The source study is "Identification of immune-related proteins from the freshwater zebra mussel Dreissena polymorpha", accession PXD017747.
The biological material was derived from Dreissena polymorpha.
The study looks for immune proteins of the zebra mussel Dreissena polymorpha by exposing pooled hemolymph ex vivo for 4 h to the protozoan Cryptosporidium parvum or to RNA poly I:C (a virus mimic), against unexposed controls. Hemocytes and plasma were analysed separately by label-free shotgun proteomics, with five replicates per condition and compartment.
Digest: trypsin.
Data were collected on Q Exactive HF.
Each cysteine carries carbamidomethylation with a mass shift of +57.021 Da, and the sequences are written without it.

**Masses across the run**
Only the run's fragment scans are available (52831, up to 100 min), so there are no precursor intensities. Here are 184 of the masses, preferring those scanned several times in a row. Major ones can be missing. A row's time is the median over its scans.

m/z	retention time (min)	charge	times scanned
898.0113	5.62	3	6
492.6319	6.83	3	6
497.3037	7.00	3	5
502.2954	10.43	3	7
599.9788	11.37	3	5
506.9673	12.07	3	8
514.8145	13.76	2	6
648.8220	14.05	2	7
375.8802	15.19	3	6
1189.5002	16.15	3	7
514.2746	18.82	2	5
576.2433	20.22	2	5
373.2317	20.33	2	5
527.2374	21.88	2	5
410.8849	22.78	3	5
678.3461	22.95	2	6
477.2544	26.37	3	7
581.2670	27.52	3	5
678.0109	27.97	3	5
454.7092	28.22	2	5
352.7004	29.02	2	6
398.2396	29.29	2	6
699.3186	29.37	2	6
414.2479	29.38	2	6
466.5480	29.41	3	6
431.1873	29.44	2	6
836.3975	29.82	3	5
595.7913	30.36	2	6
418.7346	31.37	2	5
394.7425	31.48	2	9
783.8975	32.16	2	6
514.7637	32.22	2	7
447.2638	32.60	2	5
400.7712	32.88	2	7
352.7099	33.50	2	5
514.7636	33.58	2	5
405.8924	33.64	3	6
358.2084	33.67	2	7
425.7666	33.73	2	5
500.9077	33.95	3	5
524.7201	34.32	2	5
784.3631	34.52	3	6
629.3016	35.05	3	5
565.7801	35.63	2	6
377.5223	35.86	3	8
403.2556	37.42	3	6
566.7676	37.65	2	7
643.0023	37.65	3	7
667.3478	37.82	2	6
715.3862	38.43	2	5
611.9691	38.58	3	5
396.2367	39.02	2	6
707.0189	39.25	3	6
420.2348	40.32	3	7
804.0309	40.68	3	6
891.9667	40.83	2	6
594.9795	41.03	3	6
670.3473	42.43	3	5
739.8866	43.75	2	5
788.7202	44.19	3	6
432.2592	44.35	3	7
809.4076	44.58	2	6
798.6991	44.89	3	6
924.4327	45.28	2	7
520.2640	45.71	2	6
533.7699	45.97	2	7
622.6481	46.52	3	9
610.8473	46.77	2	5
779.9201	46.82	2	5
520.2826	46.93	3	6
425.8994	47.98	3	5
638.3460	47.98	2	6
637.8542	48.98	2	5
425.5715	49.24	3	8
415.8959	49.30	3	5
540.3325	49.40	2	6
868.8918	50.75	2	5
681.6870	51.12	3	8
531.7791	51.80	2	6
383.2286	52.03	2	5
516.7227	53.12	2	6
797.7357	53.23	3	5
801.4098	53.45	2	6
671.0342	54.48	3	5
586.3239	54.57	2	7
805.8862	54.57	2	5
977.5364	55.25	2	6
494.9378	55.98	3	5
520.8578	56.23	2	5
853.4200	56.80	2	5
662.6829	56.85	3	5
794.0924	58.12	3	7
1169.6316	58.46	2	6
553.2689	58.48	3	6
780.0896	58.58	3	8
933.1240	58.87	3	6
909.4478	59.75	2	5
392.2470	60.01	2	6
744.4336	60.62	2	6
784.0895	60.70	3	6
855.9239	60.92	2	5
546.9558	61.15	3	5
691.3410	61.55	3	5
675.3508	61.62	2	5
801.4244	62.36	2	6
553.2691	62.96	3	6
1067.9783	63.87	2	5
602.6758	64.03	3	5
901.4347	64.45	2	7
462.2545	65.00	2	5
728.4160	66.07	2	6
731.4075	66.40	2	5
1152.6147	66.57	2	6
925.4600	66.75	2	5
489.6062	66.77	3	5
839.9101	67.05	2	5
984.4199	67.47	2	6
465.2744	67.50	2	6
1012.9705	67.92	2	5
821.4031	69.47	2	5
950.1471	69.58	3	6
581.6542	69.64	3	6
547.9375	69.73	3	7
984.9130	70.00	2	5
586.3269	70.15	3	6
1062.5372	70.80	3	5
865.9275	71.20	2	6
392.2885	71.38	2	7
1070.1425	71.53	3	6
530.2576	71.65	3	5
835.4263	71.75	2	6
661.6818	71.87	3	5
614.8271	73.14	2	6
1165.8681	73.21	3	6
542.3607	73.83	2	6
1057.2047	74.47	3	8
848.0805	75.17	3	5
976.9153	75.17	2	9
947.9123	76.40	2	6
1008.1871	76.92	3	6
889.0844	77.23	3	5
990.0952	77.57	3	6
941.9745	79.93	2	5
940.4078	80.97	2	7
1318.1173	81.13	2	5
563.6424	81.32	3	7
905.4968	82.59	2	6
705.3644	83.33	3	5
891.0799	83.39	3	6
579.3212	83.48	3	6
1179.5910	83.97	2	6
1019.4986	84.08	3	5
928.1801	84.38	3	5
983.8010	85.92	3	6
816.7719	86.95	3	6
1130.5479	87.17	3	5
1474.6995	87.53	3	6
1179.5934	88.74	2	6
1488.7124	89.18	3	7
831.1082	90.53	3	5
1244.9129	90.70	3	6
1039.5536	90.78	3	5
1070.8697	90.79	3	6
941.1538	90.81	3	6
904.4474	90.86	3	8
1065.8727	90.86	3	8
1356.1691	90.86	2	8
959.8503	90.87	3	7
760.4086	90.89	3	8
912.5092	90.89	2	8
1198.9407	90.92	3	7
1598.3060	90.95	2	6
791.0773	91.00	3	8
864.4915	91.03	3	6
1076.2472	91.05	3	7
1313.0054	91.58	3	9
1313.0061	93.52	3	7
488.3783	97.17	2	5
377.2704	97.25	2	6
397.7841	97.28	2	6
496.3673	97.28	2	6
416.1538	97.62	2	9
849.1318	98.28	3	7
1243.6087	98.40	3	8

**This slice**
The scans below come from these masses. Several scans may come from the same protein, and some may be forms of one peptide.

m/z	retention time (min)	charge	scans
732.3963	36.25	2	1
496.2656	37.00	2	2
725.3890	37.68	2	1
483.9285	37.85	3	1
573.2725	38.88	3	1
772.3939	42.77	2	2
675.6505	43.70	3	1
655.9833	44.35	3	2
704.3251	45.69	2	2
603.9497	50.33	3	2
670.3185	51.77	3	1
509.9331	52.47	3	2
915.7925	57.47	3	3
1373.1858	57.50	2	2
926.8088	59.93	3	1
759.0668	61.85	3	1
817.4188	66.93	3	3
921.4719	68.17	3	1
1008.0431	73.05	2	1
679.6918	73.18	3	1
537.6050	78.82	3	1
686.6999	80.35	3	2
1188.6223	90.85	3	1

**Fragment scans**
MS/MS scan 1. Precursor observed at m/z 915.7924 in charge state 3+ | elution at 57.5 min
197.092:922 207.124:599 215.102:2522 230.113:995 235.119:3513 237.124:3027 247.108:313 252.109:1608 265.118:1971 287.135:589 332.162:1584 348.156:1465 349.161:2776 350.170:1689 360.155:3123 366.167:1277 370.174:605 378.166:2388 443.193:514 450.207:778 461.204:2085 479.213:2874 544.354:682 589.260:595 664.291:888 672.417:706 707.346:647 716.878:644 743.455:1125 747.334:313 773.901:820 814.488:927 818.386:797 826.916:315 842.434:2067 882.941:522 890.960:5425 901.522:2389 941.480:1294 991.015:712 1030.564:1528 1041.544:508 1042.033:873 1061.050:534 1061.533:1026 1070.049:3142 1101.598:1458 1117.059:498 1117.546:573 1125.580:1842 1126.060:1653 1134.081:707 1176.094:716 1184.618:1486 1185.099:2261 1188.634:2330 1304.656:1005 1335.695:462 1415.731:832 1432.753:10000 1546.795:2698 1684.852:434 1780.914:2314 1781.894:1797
Best hit: (+42.01)-ATYTQGTVTPHNPFSAESAAQQLRK (high, 99%)
Protein: Annexin (DPMN_055249, A0A9D4HQH4)
Peak annotations: 1432.75 y13, 890.96 y16(2+), 235.12 int(PH), 1070.05 y20(2+), 360.16 b3-18, 237.12 int(TY-28), 479.21 b4, 349.16 int(PHN), 1546.80 y14, 215.10 b2, 901.52 y8, 378.17 b3, 1188.63 y11, 1780.91 y16, 461.20 b4-18, 842.43 y15(2+), 265.12 int(TY), 350.17 a3, 252.11 int(HN), 332.16 int(PFS), 1030.56 y9, 348.16 int(TYT-18), 1101.60 y10, 941.48 y17(2+), 366.17 int(TYT), 743.46 y6, 1061.53 y20-17(2+), 230.11 int(TQ), 814.49 y7, 197.09 b2-18, 664.29 b6, 1415.73 y13-17, 773.90 y14(2+), 450.21 int(TPHN), 1176.09 y22-17(2+), 991.02 y18(2+), 1134.08 y21(2+), 672.42 y5, 544.35 y4, 716.88 y13(2+), 207.12 int(PH-28), 589.26 b5-18, 287.14 int(TQG), 1061.05 y20-18(2+), 1041.54 y19(2+), 1335.70 y12, 247.11 int(TY-18), 747.33 b7-18

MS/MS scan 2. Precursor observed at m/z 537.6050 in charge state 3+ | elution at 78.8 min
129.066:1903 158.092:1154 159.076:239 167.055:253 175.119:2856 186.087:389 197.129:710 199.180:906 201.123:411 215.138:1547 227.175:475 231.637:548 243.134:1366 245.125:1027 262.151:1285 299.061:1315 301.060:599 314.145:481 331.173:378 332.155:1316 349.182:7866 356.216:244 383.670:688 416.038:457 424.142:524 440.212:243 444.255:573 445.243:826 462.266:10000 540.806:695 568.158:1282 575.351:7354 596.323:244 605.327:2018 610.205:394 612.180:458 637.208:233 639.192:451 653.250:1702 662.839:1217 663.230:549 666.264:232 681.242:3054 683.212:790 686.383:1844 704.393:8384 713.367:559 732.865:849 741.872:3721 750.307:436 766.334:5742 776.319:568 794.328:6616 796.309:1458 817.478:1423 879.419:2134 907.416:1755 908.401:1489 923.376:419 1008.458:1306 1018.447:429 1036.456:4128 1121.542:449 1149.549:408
Best hit: GAGTDEGALIEILSSR and a sodium ion in place of a proton (+21.982 Da), position not fixed by the fragments (fairly high, 90%)
Protein: Annexin (DPMN_055249, A0A9D4HQH4)
Peak annotations: 462.27 y4, 704.39 y6, 349.18 y3, 575.35 y5, 794.33 b9, 766.33 a9, 1036.46 b11, 741.87 y14(2+), 681.24 b8, 175.12 y1, 879.42 a10, 605.33 y11(2+), 129.07 b2, 686.38 y6-18, 907.42 b10, 653.25 a8, 215.14 int(IE-28), 817.48 y7, 243.13 int(IE), 332.16 y3-17, 1008.46 a11, 262.15 y2, 662.84 y12(2+), 158.09 a3, 245.13 y2-17, 199.18 int(LI-28), 732.87 y14-18(2+), 445.24 y4-17, 444.26 y4-18, 776.32 b9-18, 713.37 y13(2+), 663.23 b8-18, 231.64 y4(2+), 227.18 int(LI), 1121.54 a12, 1018.45 b11-18, 201.12 int(LS), 1149.55 b12, 610.21 b7, 186.09 b3, 331.17 y3-18, 356.22 int(LIE), 596.32 y11-18(2+), 159.08 int(GT)

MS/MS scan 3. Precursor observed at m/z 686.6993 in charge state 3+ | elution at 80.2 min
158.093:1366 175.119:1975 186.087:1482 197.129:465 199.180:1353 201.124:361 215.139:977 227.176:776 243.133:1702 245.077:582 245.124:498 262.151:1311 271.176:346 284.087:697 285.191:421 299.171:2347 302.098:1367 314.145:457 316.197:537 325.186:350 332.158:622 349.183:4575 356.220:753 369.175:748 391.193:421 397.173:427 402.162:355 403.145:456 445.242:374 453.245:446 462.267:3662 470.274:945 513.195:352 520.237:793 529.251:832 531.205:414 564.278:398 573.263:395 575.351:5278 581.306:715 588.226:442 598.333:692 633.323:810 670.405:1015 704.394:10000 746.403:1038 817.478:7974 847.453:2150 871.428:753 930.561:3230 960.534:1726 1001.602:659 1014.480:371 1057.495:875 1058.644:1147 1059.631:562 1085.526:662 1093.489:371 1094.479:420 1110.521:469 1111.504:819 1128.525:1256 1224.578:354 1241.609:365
Relative to scan 2, this peptide measures about 447.28 Da heavier. The peaks in common include that scan's y1, y2, y3, y4, y5, y6 and y7. Shifted by that mass: scan 2's b7 to 1057.50 (b11 here), b8 to 1128.53 (b12 here), b9 to 1241.61 (b13 here).
Best hit: NAIK(+43.01)GAGTDEGALIEILSSR (fairly high, 90%)
Protein: Annexin (DPMN_055249, A0A9D4HQH4)
Peak annotations: 704.39 y6, 817.48 y7, 575.35 y5, 349.18 y3, 462.27 y4, 930.56 y8, 299.17 b3, 175.12 y1, 243.13 int(IE), 186.09 b2, 302.10 int(DEG), 158.09 a2, 199.18 int(LI-28), 262.15 y2, 1128.53 b12, 215.14 int(IE-28), 470.27 b4, 1057.50 b11, 529.25 b11(2+), 1111.50 b12-17, 227.18 int(LI), 871.43 b9, 356.22 int(LIE), 581.31 b6-17, 284.09 int(DEG-18), 598.33 b6, 1001.60 y9, 332.16 y3-17, 245.08 int(DE), 245.12 y2-17, 1110.52 b12-18, 403.15 int(GTDE), 453.25 b4-17, 285.19 int(IK(+43.01)), 445.24 y4-17, 1241.61 b13, 201.12 int(LS), 1224.58 b13-17, 271.18 a3

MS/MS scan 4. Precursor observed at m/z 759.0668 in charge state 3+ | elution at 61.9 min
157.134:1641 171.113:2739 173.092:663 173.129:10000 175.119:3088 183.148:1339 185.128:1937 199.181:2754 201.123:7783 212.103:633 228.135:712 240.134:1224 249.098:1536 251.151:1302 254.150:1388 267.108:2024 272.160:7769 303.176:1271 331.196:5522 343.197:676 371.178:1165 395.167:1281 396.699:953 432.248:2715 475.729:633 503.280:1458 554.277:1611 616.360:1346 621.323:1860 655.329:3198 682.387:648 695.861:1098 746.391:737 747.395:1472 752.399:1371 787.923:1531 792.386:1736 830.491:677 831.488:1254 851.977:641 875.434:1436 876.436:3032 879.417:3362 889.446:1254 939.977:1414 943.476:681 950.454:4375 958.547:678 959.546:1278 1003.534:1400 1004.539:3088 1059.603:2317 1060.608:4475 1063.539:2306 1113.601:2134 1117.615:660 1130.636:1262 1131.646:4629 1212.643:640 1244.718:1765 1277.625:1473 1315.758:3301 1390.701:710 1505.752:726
Best hit: GLGTDEKAIIDVLASHTNHQR (high, 99%)
Protein: Annexin (DPMN_055249, A0A9D4HQH4)
Peak annotations: 272.16 int(LGT), 950.45 y8, 879.42 y7, 655.33 y5, 175.12 y1, 171.11 b2, 1063.54 y9, 792.39 y6, 554.28 y4, 787.92 y14(2+), 1277.63 y11, 254.15 int(LGT-18), 752.40 y13(2+), 303.18 y2, 695.86 y12(2+), 396.70 y6(2+), 228.14 b3, 1390.70 y12, 851.98 y15(2+), 1212.64 b12, 475.73 y8(2+)

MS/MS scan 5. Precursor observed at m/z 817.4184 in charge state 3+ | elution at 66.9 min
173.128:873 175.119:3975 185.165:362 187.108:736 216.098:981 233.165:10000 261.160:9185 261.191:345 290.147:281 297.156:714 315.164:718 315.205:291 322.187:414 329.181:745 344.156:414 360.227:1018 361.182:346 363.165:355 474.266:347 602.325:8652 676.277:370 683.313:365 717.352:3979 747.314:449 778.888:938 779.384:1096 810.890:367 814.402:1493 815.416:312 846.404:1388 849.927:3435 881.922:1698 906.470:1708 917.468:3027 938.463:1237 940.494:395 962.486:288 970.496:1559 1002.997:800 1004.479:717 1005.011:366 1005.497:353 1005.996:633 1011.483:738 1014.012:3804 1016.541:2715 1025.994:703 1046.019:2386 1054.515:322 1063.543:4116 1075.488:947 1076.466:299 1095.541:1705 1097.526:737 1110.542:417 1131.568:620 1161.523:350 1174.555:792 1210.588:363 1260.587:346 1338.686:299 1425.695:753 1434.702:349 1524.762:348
Best hit: FLVSQLAAGRM(+15.99)EDVTVDGALADR (high, 99%)
Protein: Annexin (DPMN_055249, A0A9D4HQH4)
Peak annotations: 233.17 a2, 261.16 b2, 602.33 y6, 1063.54 y21-64(2+), 717.35 y7, 175.12 y1, 1014.01 y20-64(2+), 849.93 y17-64(2+), 917.47 y9, 1016.54 y10, 1046.02 y20(2+), 906.47 y18-64(2+), 1095.54 y21(2+), 881.92 y17(2+), 814.40 y16-64(2+), 846.40 y16(2+), 938.46 y18(2+), 779.38 y15-64(2+)+i, 360.23 b3, 216.10 int(SQ), 778.89 y15-64(2+), 329.18 int(SQL), 187.11 int(VS), 315.16 int(VSQ), 297.16 int(VSQ-18), 1131.57 y11, 344.16 y3-17, 810.89 y15(2+), 1434.70 b13, 474.27 y4, 361.18 y3, 290.15 y2

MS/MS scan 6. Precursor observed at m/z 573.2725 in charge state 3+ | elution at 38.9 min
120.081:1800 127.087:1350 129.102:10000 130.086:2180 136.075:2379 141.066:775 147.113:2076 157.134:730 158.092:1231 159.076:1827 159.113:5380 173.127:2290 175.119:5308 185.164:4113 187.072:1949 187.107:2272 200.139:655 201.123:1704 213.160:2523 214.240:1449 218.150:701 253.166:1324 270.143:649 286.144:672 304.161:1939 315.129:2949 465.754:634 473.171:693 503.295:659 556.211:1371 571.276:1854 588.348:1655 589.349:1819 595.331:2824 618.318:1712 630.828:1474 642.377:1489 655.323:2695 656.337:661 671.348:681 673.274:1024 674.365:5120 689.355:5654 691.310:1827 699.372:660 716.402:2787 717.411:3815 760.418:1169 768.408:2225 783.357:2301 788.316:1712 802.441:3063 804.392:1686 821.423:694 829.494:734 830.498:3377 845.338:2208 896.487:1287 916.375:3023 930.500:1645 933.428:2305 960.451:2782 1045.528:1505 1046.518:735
Best hit: M(+15.99)ED(-18.01)VTVDGALADREAK (very low, 35%); M(+15.99)E(-18.01)DVTVDGALADREAK (very low, 35%); M(+15.99)EDVT(-18.01)VDGALADREAK (very low, 15%)
Protein: Annexin (DPMN_055249, A0A9D4HQH4)
Peak annotations for the first candidate: 129.10 y1-18, 689.36 y6, 802.44 y7, 916.38 b9, 845.34 b8, 130.09 y1-17, 147.11 y1, 618.32 y5, 788.32 b7, 201.12 y2-17, 930.50 y9, 1045.53 y10, 556.21 b5-18, 218.15 y2, 473.17 b4, 671.35 y6-18, 503.30 y4, 200.14 y2-18, 465.75 y9(2+)

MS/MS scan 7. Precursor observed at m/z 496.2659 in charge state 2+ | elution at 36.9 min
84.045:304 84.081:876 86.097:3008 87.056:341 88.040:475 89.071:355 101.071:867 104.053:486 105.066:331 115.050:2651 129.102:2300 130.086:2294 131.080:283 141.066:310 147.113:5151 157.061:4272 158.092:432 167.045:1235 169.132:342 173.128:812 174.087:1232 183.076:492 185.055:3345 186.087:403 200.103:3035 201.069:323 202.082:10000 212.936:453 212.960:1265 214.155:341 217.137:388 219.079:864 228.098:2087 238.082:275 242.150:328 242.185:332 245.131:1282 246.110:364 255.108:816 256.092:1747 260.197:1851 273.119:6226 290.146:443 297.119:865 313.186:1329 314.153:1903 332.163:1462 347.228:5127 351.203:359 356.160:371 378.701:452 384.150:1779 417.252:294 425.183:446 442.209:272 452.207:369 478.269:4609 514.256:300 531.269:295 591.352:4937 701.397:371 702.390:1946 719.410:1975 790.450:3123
Best hit: SNAQIMSIK (high, 99%)
Protein: Annexin (DPMN_055249, A0A9D4HQH4)
Peak annotations: 202.08 b2, 273.12 b3, 147.11 y1, 347.23 y3, 591.35 y5, 478.27 y4, 185.06 b2-17, 790.45 y7, 200.10 int(AQ), 86.10 Imm-L/I, 129.10 y1-18, 130.09 y1-17, 719.41 y6, 702.39 y6-17, 314.15 int(IMS-18), 260.20 y2, 384.15 b4-17, 256.09 b3-17, 332.16 int(IMS), 313.19 int(AQI), 245.13 int(IM), 174.09 a2, 84.08 Imm-K-17, 101.07 Imm-Q, 219.08 int(MS), 255.11 b3-18, 104.05 Imm-M, 158.09 int(NA-28), 186.09 int(NA), 217.14 int(IM-28), 701.40 y6-18, 351.20 y6-18(2+), 87.06 Imm-N, 214.16 int(QI-28), 242.19 y2-18, 242.15 int(QI), 201.07 int(MS-18), 84.05 Imm-Q-17, 514.26 b5

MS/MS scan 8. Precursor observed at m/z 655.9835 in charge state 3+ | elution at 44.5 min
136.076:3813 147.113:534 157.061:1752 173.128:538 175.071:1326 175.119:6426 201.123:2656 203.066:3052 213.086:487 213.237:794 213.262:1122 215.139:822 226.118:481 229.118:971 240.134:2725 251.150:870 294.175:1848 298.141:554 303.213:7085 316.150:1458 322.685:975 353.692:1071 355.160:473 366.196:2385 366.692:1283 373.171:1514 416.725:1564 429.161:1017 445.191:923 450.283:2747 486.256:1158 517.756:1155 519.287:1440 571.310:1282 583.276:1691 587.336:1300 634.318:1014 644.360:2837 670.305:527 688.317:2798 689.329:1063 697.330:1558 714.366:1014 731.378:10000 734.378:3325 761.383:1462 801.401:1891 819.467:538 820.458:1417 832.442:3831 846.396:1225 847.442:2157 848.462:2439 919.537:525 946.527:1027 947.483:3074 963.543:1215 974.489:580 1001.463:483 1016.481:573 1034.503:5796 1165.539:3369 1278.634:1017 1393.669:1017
Best hit: SDIEKDIMSDTSGHFKR (high, 99%)
Protein: Annexin (DPMN_055249, A0A9D4HQH4)
Peak annotations: 303.21 y2, 175.12 y1, 1034.50 y9, 832.44 y7, 1165.54 y10, 947.48 y8, 203.07 b2, 644.36 y5, 688.32 b6, 450.28 y3, 201.12 int(DI-28), 366.20 y6(2+), 801.40 b7, 294.18 y4(2+), 583.28 y10(2+), 416.73 y7(2+), 697.33 y12(2+), 373.17 int(EKD), 761.38 y13(2+), 316.15 b3, 175.07 a2, 587.34 y4, 486.26 int(DIEK), 517.76 y9(2+), 1278.63 y11, 1393.67 y12, 714.37 y6-17, 322.69 y5(2+), 229.12 int(DI), 445.19 b4, 1016.48 y9-18, 298.14 b3-18, 670.31 b6-18, 1001.46 b9-18, 355.16 int(EKD-18)

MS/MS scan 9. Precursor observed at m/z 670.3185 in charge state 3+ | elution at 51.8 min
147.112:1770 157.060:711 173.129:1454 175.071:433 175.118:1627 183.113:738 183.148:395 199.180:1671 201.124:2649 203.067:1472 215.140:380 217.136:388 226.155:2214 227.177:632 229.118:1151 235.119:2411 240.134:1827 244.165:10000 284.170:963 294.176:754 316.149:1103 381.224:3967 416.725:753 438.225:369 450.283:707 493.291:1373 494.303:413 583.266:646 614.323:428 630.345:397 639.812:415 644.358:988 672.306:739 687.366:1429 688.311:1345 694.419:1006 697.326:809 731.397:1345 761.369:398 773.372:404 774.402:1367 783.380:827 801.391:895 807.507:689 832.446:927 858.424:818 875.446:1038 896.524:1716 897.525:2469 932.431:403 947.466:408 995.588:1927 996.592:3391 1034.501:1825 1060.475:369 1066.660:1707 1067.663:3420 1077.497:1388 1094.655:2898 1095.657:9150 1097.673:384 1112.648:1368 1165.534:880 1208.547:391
Best hit: none found

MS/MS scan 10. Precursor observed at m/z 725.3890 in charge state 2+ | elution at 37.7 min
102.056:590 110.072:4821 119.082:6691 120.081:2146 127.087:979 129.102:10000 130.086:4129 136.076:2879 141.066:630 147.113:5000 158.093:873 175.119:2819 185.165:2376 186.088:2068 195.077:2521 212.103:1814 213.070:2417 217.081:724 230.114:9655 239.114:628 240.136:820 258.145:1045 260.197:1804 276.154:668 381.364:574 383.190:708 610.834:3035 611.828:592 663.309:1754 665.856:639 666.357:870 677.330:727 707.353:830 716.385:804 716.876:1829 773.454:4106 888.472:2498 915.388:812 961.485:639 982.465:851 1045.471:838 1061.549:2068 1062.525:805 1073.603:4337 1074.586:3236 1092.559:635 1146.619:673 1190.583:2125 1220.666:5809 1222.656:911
Best hit: TQFGKDLRDELK (high, 99%)
Protein: Annexin (DPMN_055249, A0A9D4HQH4)
Peak annotations: 129.10 y1-18, 230.11 b2, 1220.67 y10, 147.11 y1, 1073.60 y9, 130.09 y1-17, 773.45 y6, 610.83 y10(2+), 888.47 y7, 120.08 Imm-F, 1190.58 b10, 1061.55 b9, 716.88 prec-17(2+), 212.10 b2-18, 260.20 y2, 666.36 y11-17(2+), 716.39 prec-18(2+), 677.33 b6, 665.86 y11-18(2+), 102.06 Imm-E

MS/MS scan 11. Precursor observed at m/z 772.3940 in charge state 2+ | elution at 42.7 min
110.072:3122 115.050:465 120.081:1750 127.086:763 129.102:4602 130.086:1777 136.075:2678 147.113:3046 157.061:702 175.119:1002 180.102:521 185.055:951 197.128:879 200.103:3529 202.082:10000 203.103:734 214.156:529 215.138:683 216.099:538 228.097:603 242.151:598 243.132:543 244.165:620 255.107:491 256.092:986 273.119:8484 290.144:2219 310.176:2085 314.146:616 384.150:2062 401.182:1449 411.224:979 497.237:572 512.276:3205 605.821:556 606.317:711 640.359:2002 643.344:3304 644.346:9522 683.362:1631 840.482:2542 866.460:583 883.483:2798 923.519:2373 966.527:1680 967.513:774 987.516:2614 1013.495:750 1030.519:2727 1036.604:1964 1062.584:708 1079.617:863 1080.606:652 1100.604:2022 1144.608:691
Relative to scan 7, the neutral mass is about 552.26 Da heavier. The peaks in common include scan 7's b2, b3 and y1. Moved by the same mass: that scan's y4 to 1030.52 (y8 here).
Best hit: SNAQIM(+15.99)SIK(+43.01)TTYK (fairly high, 85%)
Protein: Annexin (DPMN_055249, A0A9D4HQH4)
Peak annotations: 202.08 b2, 273.12 b3, 129.10 y1-18, 200.10 int(AQ), 512.28 y4, 147.11 y1, 883.48 y7, 1030.52 y8, 136.08 Imm-Y, 310.18 y2, 384.15 b4-17, 130.09 y1-17, 966.53 y8-64, 683.36 y5, 401.18 b4, 256.09 b3-17, 411.22 y3, 185.06 b2-17, 1013.50 y8-17, 203.10 int(TT), 314.15 int(NAQ), 242.15 int(QI), 866.46 y7-17, 497.24 b5-17, 214.16 int(QI-28), 255.11 b3-18

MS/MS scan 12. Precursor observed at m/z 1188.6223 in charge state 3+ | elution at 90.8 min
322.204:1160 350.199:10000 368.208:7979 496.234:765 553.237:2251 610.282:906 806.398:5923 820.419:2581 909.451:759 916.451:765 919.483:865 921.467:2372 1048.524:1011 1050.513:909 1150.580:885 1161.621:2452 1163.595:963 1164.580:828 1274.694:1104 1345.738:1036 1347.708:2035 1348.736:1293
Best hit: DLRDELKSEISGNFLNLCLALLEIPVNYDAK as its M+1 isotope (fairly high, 85%)
Protein: Annexin (DPMN_055249, A0A9D4HQH4)
Peak annotations: 806.40 y7, 1161.62 y10, 1274.69 y11, 1345.74 y12, 1048.52 y9, 610.28 y5, 919.48 y8, 916.45 b16(2+), 496.23 y4

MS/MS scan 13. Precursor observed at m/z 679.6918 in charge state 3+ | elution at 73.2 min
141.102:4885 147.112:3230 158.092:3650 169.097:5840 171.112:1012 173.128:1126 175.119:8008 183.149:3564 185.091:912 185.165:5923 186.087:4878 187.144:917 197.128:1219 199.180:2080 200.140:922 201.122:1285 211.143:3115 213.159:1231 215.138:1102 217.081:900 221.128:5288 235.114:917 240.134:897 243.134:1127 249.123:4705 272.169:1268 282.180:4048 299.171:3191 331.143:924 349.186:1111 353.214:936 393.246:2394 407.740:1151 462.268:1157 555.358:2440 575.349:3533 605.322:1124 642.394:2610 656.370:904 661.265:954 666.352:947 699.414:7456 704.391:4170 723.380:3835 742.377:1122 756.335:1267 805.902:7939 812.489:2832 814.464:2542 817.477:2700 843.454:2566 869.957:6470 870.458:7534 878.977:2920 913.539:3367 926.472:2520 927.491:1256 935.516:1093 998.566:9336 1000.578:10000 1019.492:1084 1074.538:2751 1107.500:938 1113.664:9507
Relative to scan 2, the neutral mass is about 426.26 Da heavier. The peaks in common include that scan's y1, y3, y4, y5, y6, y7 and y11(2+). Shifted by that mass: scan 2's b8 to 1107.50 (b12 here).
Best hit: NAIKGAGTDEGALIEILSSR with a sodium ion in place of a proton (+21.982 Da); the site is not settled (fairly high, 90%)
Protein: Annexin (DPMN_055249, A0A9D4HQH4)
Peak annotations: 175.12 y1, 805.90 y16(2+), 870.46 y17(2+)+i, 869.96 y17(2+), 186.09 b2, 704.39 y6, 158.09 a2, 575.35 y5, 913.54 y8-17, 299.17 b3, 817.48 y7, 462.27 y4, 605.32 y11(2+), 349.19 y3, 1107.50 b12

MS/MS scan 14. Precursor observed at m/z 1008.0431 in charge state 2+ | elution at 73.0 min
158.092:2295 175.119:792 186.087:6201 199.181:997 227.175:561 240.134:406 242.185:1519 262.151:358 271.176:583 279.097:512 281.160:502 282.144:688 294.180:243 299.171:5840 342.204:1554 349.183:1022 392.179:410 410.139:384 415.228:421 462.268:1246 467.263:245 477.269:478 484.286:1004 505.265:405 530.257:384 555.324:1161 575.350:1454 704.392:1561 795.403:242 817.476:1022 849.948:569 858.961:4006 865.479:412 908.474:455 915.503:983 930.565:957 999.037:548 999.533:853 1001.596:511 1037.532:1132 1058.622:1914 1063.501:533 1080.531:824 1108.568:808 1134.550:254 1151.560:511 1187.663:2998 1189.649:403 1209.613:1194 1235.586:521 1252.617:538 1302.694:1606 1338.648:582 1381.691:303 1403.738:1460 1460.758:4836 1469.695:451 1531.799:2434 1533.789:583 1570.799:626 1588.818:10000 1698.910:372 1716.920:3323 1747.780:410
Against scan 13, the neutral mass is about 21.98 Da lighter. Recurring here: that scan's b2, b3, y1, y3, y4, y5, y6 and y7. Moved by the same mass, divided by the ion's charge: scan 13's y17(2+) to 858.96.
Best hit: NAIKGAGTDEGALIEILSSR (high, 99%)
Protein: Annexin (DPMN_055249, A0A9D4HQH4)
Peak annotations: 1588.82 y16, 186.09 b2, 299.17 b3, 1460.76 y14, 858.96 y17(2+), 1716.92 y17, 1187.66 y11, 1531.80 y15, 158.09 a2, 1058.62 y10, 1302.69 y12, 704.39 y6, 242.19 int(IK), 1403.74 y13, 575.35 y5, 462.27 y4, 555.32 b6, 349.18 y3, 817.48 y7, 484.29 b5, 199.18 int(LI-28), 915.50 y18(2+), 930.57 y8, 999.53 prec-17(2+), 175.12 y1, 282.14 b3-17, 1570.80 y16-18, 271.18 a3, 849.95 y17-18(2+), 227.18 int(LI), 999.04 prec-18(2+), 1001.60 y9, 281.16 b3-18, 1698.91 y17-18, 262.15 y2, 467.26 b5-17

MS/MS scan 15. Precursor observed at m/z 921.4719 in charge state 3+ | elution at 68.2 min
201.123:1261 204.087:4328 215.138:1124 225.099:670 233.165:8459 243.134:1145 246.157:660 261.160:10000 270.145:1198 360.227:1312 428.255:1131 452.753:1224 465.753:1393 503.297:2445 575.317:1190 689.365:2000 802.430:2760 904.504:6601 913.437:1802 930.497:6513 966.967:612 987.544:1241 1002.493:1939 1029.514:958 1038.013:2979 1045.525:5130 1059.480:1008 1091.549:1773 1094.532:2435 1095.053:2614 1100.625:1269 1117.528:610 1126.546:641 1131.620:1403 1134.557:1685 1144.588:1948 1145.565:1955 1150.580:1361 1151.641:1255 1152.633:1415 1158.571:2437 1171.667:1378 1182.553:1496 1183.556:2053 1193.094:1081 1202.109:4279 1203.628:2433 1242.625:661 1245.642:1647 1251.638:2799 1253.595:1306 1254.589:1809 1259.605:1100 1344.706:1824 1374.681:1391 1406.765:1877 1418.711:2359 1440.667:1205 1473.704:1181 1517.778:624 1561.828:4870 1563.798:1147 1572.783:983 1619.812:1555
Against scan 5, this peptide measures about 312.16 Da heavier. The peaks in common include that scan's b2 and b3. Shifted by that mass, divided by the ion's charge: that scan's y15(2+) to 966.97 (y18(2+) here), y16(2+) to 1002.49 (y19(2+) here), y17(2+) to 1038.01 (y20(2+) here), y20(2+) to 1202.11 (y23(2+) here), y21(2+) to 1251.64 (y24(2+) here).
Best hit: FLVSQLAAGRMEDVTVDGALADREAK (fairly high, 90%)
Protein: Annexin (DPMN_055249, A0A9D4HQH4)
Peak annotations: 261.16 b2, 233.17 a2, 930.50 y9, 1045.53 y10, 1202.11 y23(2+), 1038.01 y20(2+), 1251.64 y24(2+), 802.43 y7, 503.30 y4, 1158.57 y22(2+), 1418.71 b13, 689.37 y6, 1144.59 y11, 1002.49 y19(2+), 1344.71 y13, 1245.64 y12, 465.75 y9(2+), 360.23 b3, 201.12 y2-17, 575.32 b5, 1193.09 y23-18(2+), 1242.63 y24-18(2+), 1517.78 b14, 966.97 y18(2+)

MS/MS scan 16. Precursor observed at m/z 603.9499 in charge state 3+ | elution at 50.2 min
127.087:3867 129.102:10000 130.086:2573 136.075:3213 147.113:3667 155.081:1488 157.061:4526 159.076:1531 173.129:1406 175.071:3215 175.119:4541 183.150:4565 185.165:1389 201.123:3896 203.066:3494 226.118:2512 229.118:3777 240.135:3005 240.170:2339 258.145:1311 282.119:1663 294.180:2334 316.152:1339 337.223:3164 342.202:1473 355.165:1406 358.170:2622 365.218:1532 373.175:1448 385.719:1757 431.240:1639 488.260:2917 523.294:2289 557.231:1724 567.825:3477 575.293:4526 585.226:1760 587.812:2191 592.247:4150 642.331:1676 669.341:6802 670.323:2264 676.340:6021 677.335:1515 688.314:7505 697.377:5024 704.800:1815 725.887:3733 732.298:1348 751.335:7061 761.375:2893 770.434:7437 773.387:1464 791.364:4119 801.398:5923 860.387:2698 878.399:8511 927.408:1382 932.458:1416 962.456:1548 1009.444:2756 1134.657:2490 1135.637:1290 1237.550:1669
Compared with scan 8, the neutral mass is about 156.10 Da lighter. The peaks in common include that scan's b2, b3, b6 and b7. Shifted by that mass: that scan's y2 to 147.11 (y1 here), y3 to 294.18 (y2 here), y4 to 431.24 (y3 here), y5 to 488.26 (y4 here), y7 to 676.34 (y6 here).
Best hit: SDIEKDIMSDTSGHFK (high, 99%)
Protein: Annexin (DPMN_055249, A0A9D4HQH4)
Peak annotations: 129.10 y1-18, 878.40 y8, 688.31 b6, 676.34 y6, 801.40 b7, 575.29 y5, 791.36 y7, 147.11 y1, 203.07 b2, 175.07 a2, 488.26 y4, 1009.44 y9, 860.39 y8-18, 130.09 y1-17, 294.18 y2, 1237.55 y11, 282.12 int(SGH), 431.24 y3, 316.15 b3

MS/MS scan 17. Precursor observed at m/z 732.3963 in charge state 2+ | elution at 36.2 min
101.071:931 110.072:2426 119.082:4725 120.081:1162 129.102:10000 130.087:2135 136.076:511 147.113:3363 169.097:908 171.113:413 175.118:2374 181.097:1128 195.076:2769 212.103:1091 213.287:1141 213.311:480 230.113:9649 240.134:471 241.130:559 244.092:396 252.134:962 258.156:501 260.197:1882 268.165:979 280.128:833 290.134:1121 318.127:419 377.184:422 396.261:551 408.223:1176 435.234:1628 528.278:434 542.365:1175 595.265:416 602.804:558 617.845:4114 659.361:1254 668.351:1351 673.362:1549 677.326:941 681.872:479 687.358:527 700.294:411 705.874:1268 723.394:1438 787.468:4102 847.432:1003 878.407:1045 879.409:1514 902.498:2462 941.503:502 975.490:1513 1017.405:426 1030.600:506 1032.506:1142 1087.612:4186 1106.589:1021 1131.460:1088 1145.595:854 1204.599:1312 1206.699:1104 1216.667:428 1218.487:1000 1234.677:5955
Best hit: TQFGKDLRD(+14.02)ELK (very low, 35%); TQFGKDLR(+14.02)DELK (very low, 30%); TQFGKDLRDE(+14.02)LK (very low, 20%)
Protein: Annexin (DPMN_055249, A0A9D4HQH4)
Peak annotations for the first candidate: 129.10 y1-18, 230.11 b2, 1234.68 y10, 1087.61 y9, 617.85 y10(2+), 787.47 y6, 147.11 y1, 902.50 y7, 130.09 y1-17, 260.20 y2, 673.36 y11-17(2+), 723.39 prec-18(2+), 1204.60 b10, 120.08 Imm-F, 212.10 b2-18, 677.33 b6, 101.07 Imm-Q, 602.80 b10(2+), 1030.60 y8, 681.87 y11(2+), 528.28 int(LRD(+14.02)E), 1216.67 y10-18, 377.18 b3

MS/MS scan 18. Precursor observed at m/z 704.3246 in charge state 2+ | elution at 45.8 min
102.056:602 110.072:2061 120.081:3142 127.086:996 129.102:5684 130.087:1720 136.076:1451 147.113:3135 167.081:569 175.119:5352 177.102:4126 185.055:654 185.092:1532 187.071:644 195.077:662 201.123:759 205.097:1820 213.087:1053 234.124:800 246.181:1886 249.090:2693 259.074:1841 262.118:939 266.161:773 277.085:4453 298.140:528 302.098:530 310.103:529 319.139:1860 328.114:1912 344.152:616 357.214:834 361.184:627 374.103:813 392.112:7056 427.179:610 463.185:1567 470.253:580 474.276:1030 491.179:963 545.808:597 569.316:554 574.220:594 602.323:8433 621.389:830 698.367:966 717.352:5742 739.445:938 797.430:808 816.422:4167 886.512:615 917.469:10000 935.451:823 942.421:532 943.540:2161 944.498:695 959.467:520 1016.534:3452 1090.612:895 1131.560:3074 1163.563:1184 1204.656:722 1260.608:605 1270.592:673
Against scan 5, the neutral mass is about 1042.60 Da lighter. Recurring here: scan 5's y1, y3, y6, y7, y9, y10 and y11. Shifted by that mass: that scan's b13 to 392.11 (b3 here).
Best hit: M(+15.99)EDVTVDGALADR (high, 99%)
Protein: Annexin (DPMN_055249, A0A9D4HQH4)
Peak annotations: 917.47 y9, 602.32 y6, 392.11 b3, 717.35 y7, 175.12 y1, 277.09 b2, 816.42 y8, 1016.53 y10, 1131.56 y11, 249.09 a2, 328.11 b3-64, 259.07 b2-18, 463.19 a4, 213.09 b2-64, 491.18 b4, 374.10 b3-18, 201.12 int(VT), 187.07 int(AD), 361.18 y3, 344.15 y3-17, 427.18 b4-64, 1260.61 y12, 102.06 Imm-E, 574.22 b5-18
Probably co-isolated: GFNFGFHKVEVK (2+, m/z 704.87): 147.11 y1, 205.10 b2, 246.18 y2, 319.14 b3, 739.45 y6, 886.51 y7, 935.45 b8, 943.54 y8, 1163.56 b10

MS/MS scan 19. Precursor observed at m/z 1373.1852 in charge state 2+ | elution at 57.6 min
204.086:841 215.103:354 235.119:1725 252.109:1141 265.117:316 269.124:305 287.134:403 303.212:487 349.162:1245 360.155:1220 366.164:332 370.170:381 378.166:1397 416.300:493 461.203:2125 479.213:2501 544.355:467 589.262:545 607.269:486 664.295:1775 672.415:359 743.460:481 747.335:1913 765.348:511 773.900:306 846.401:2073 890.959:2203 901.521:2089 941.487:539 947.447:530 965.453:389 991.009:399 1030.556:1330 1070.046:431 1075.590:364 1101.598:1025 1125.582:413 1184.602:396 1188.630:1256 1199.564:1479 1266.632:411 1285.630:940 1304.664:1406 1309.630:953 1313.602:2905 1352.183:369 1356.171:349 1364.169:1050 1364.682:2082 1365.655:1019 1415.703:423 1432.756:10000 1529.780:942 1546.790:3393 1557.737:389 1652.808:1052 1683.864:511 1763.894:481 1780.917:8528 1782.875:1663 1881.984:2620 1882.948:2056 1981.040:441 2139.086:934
The same neutral mass as scan 1, at another charge and at about the same time. Recurring here: that scan's y13, y14, y14(2+), y16, y16(2+), y17(2+), y18(2+) and y20(2+).
Best hit: (+42.01)-ATYTQGTVTPHNPFSAESAAQQLRK (high, 99%)
Protein: Annexin (DPMN_055249, A0A9D4HQH4)
Peak annotations: 1432.76 y13, 1780.92 y16, 1546.79 y14, 1313.60 b12, 1881.98 y17, 479.21 b4, 890.96 y16(2+), 461.20 b4-18, 901.52 y8, 1364.68 prec-17(2+), 846.40 b8-18, 747.34 b7-18, 664.30 b6, 235.12 int(PH), 1199.56 b11, 378.17 b3, 1030.56 y9, 1188.63 y11, 349.16 int(PHN), 360.16 b3-18, 252.11 int(HN), 1364.17 prec-18(2+), 1101.60 y10, 1529.78 y14-17, 2139.09 y20, 589.26 b5-18, 941.49 y17(2+), 947.45 b9-18, 765.35 b7, 1683.86 y15, 416.30 y3, 303.21 y2, 607.27 b5, 1763.89 y16-17, 743.46 y6, 544.36 y4, 1981.04 y18, 1070.05 y20(2+), 1415.70 y13-17, 1125.58 y21-17(2+), 287.13 int(TQG), 991.01 y18(2+), 1184.60 y22(2+), 965.45 b9, 1557.74 b14, 672.42 y5, 215.10 b2, 366.16 int(TYT), 265.12 int(TY), 773.90 y14(2+), 269.12 int(TQG-18)

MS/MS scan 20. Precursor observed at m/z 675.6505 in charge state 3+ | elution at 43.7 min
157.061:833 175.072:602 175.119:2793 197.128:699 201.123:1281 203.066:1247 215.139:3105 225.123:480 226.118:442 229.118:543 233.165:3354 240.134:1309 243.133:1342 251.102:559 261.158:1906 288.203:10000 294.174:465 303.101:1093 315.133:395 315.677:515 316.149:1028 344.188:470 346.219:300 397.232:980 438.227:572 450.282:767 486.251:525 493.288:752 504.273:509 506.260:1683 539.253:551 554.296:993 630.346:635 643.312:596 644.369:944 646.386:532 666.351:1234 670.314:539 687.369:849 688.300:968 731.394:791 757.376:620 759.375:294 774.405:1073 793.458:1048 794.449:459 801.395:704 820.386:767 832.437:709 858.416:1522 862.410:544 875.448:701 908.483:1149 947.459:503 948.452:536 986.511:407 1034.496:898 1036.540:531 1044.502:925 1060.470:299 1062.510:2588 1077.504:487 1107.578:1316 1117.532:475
Relative to scan 8, the neutral mass is about 59.00 Da heavier. Recurring here: that scan's b2, b3, b7 and y1.
Best hit: SDIEKDIM(+15.99)SDTSGHFK(+43.01)R (fairly high, 90%)
Protein: Annexin (DPMN_055249, A0A9D4HQH4)
Peak annotations: 175.12 y1, 858.42 y7-17, 203.07 b2, 774.41 y6, 316.15 b3, 687.37 y5, 493.29 y3, 801.40 b7, 875.45 y7, 630.35 y4, 757.38 y6-17, 175.07 a2, 438.23 y7(2+), 539.25 y9(2+), 315.68 y4(2+), 1077.50 y9, 344.19 y5(2+), 346.22 y2, 1060.47 y9-17

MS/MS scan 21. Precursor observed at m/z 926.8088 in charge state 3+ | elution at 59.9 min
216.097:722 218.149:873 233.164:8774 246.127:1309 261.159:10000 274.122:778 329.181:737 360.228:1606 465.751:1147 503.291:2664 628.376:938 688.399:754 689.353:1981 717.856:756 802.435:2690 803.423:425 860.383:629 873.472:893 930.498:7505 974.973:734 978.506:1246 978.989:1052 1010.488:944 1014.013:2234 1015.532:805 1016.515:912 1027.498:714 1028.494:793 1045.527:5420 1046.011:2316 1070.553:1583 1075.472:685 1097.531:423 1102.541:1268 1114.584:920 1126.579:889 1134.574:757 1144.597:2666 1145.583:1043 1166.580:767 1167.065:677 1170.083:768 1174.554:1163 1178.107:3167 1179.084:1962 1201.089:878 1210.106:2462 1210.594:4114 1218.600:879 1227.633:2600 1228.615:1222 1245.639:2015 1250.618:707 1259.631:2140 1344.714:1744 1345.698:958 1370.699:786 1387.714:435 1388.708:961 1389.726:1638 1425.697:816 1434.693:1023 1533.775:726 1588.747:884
Against scan 15, this peptide measures about 16.01 Da heavier. Shared peaks include scan 15's y6, y7, y9, y9(2+), y10, y11, y12 and y13. Moved by the same mass, divided by the ion's charge: that scan's b13 to 1434.69, b14 to 1533.78, y18(2+) to 974.97, y19(2+) to 1010.49, y20(2+) to 1046.01.
Best hit: FLVSQLAAGRM(+15.99)EDVTVDGALADREAK (high, 99%)
Protein: Annexin (DPMN_055249, A0A9D4HQH4)
Peak annotations: 261.16 b2, 233.16 a2, 930.50 y9, 1045.53 y10, 802.44 y7, 1144.60 y11, 503.29 y4, 1227.63 y12-18, 1210.11 y23(2+), 1046.01 y20(2+), 1014.01 y20-64(2+), 1259.63 y24(2+), 1245.64 y12, 689.35 y6, 1344.71 y13, 360.23 b3, 1070.55 y21-64(2+), 1102.54 y21(2+), 1228.62 y12-17, 465.75 y9(2+), 1434.69 b13, 1010.49 y19(2+), 873.47 y8, 1126.58 y11-18, 1201.09 y23-18(2+), 218.15 y2, 1028.49 y10-17, 1370.70 b13-64, 1166.58 y22(2+), 1134.57 y22-64(2+), 717.86 b13(2+), 688.40 b6, 329.18 y3-18, 974.97 y18(2+), 1533.78 b14, 216.10 int(SQ), 1027.50 y10-18, 1250.62 y24-18(2+)

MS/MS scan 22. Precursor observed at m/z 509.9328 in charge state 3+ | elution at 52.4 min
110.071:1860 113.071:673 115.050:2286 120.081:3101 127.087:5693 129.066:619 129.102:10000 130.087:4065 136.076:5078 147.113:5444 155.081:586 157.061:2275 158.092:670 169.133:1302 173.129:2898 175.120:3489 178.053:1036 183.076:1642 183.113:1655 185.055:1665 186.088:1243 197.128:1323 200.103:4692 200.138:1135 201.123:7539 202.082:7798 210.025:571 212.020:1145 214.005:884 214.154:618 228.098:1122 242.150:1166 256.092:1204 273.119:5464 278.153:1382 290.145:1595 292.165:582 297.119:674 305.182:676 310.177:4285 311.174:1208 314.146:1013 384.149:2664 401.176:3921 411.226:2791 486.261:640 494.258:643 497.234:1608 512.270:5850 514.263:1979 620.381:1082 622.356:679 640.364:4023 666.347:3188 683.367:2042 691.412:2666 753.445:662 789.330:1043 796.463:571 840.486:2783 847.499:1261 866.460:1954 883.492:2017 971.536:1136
Relative to scan 11, the neutral mass is about 16.00 Da lighter. Recurring here: scan 11's b3, b4, y1, y2, y3, y4, y5 and y7.
Best hit: SNAQIMSIK(+43.01)TTYK (fairly high, 90%)
Protein: Annexin (DPMN_055249, A0A9D4HQH4)
Peak annotations: 129.10 y1-18, 202.08 b2, 201.12 int(SI), 512.27 y4, 273.12 b3, 147.11 y1, 136.08 Imm-Y, 200.10 int(AQ), 310.18 y2, 130.09 y1-17, 401.18 b4, 666.35 y5-17, 173.13 int(SI-28), 411.23 y3, 384.15 b4-17, 683.37 y5, 883.49 y7, 514.26 b5, 866.46 y7-17, 185.06 b2-17, 183.11 int(SI-18), 497.23 b5-17, 186.09 int(NA), 256.09 b3-17, 242.15 int(QI), 314.15 int(NAQ), 158.09 int(NA-28), 494.26 y4-18, 214.15 int(QI-28), 292.17 y2-18, 796.46 y6

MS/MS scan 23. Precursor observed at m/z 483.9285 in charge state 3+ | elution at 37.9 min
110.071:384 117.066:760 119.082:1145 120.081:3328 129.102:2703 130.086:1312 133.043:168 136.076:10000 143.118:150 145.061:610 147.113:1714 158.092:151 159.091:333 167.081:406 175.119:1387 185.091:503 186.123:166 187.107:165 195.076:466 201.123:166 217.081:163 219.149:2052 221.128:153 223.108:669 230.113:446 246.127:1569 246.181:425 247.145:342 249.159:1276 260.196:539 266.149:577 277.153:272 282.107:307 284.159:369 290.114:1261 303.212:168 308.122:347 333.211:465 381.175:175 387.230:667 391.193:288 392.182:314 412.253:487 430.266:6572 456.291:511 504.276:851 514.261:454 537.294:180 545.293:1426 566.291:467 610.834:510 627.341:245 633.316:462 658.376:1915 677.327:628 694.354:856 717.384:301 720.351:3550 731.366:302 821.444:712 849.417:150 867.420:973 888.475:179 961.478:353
The same neutral mass as scan 10, in a different charge state and at about the same time. Shared peaks include scan 10's b2, b6, y1, y2, y7 and y10(2+).
Best hit: TQFGKDLRDELK (high, 99%)
Protein: Annexin (DPMN_055249, A0A9D4HQH4)
Peak annotations: 120.08 Imm-F, 129.10 y1-18, 147.11 y1, 130.09 y1-17, 387.23 y6(2+), 677.33 b6, 260.20 y2, 610.83 y10(2+), 230.11 b2, 537.29 y9(2+), 888.48 y7
Probably co-isolated: GSYLDPSVK (2+, m/z 483.25): 145.06 b2, 246.18 y2, 308.12 b3, 333.21 y3, 430.27 y4, 545.29 y5, 658.38 y6, 821.44 y7

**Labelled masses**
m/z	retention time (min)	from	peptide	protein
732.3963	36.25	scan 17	TQFGKDLRD(+14.02)ELK (site uncertain)	Annexin (A0A9D4HQH4)
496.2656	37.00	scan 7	SNAQIMSIK	Annexin (A0A9D4HQH4)
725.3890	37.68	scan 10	TQFGKDLRDELK	Annexin (A0A9D4HQH4)
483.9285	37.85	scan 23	TQFGKDLRDELK	Annexin (A0A9D4HQH4)
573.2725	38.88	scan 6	M(+15.99)ED(-18.01)VTVDGALADREAK (site uncertain)	Annexin (A0A9D4HQH4)
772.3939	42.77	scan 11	SNAQIM(+15.99)SIK(+43.01)TTYK	Annexin (A0A9D4HQH4)
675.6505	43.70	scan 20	SDIEKDIM(+15.99)SDTSGHFK(+43.01)R	Annexin (A0A9D4HQH4)
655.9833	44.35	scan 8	SDIEKDIMSDTSGHFKR	Annexin (A0A9D4HQH4)
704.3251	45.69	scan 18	M(+15.99)EDVTVDGALADR	Annexin (A0A9D4HQH4)
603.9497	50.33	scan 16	SDIEKDIMSDTSGHFK	Annexin (A0A9D4HQH4)
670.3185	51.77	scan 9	unknown	-
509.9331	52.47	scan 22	SNAQIMSIK(+43.01)TTYK	Annexin (A0A9D4HQH4)
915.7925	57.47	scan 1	(+42.01)-ATYTQGTVTPHNPFSAESAAQQLRK	Annexin (A0A9D4HQH4)
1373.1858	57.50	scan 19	(+42.01)-ATYTQGTVTPHNPFSAESAAQQLRK	Annexin (A0A9D4HQH4)
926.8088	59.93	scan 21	FLVSQLAAGRM(+15.99)EDVTVDGALADREAK	Annexin (A0A9D4HQH4)
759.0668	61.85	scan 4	GLGTDEKAIIDVLASHTNHQR	Annexin (A0A9D4HQH4)
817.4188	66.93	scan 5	FLVSQLAAGRM(+15.99)EDVTVDGALADR	Annexin (A0A9D4HQH4)
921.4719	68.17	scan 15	FLVSQLAAGRMEDVTVDGALADREAK	Annexin (A0A9D4HQH4)
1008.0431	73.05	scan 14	NAIKGAGTDEGALIEILSSR	Annexin (A0A9D4HQH4)
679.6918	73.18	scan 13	NAIKGAGTDEGALIEILSSR + a sodium ion in place of a proton (+21.982 Da) (site open)	Annexin (A0A9D4HQH4)
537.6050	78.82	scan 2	GAGTDEGALIEILSSR plus a sodium ion in place of a proton (+21.982 Da), site not determined	Annexin (A0A9D4HQH4)
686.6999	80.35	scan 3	NAIK(+43.01)GAGTDEGALIEILSSR	Annexin (A0A9D4HQH4)
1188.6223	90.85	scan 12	DLRDELKSEISGNFLNLCLALLEIPVNYDAK as its M+1 isotope	Annexin (A0A9D4HQH4)

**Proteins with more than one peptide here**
- Scans 1, 2, 3, 4, 5, 6, 7, 8, 10, 11, 12, 13, 14, 15, 16, 17, 18, 19, 20, 21, 22 and 23: 14 peptides of Annexin (DPMN_055249, A0A9D4HQH4). These scans cover residues 2-26, 30-50, 59-94, 98-130 and 135-177 of its 319 residues.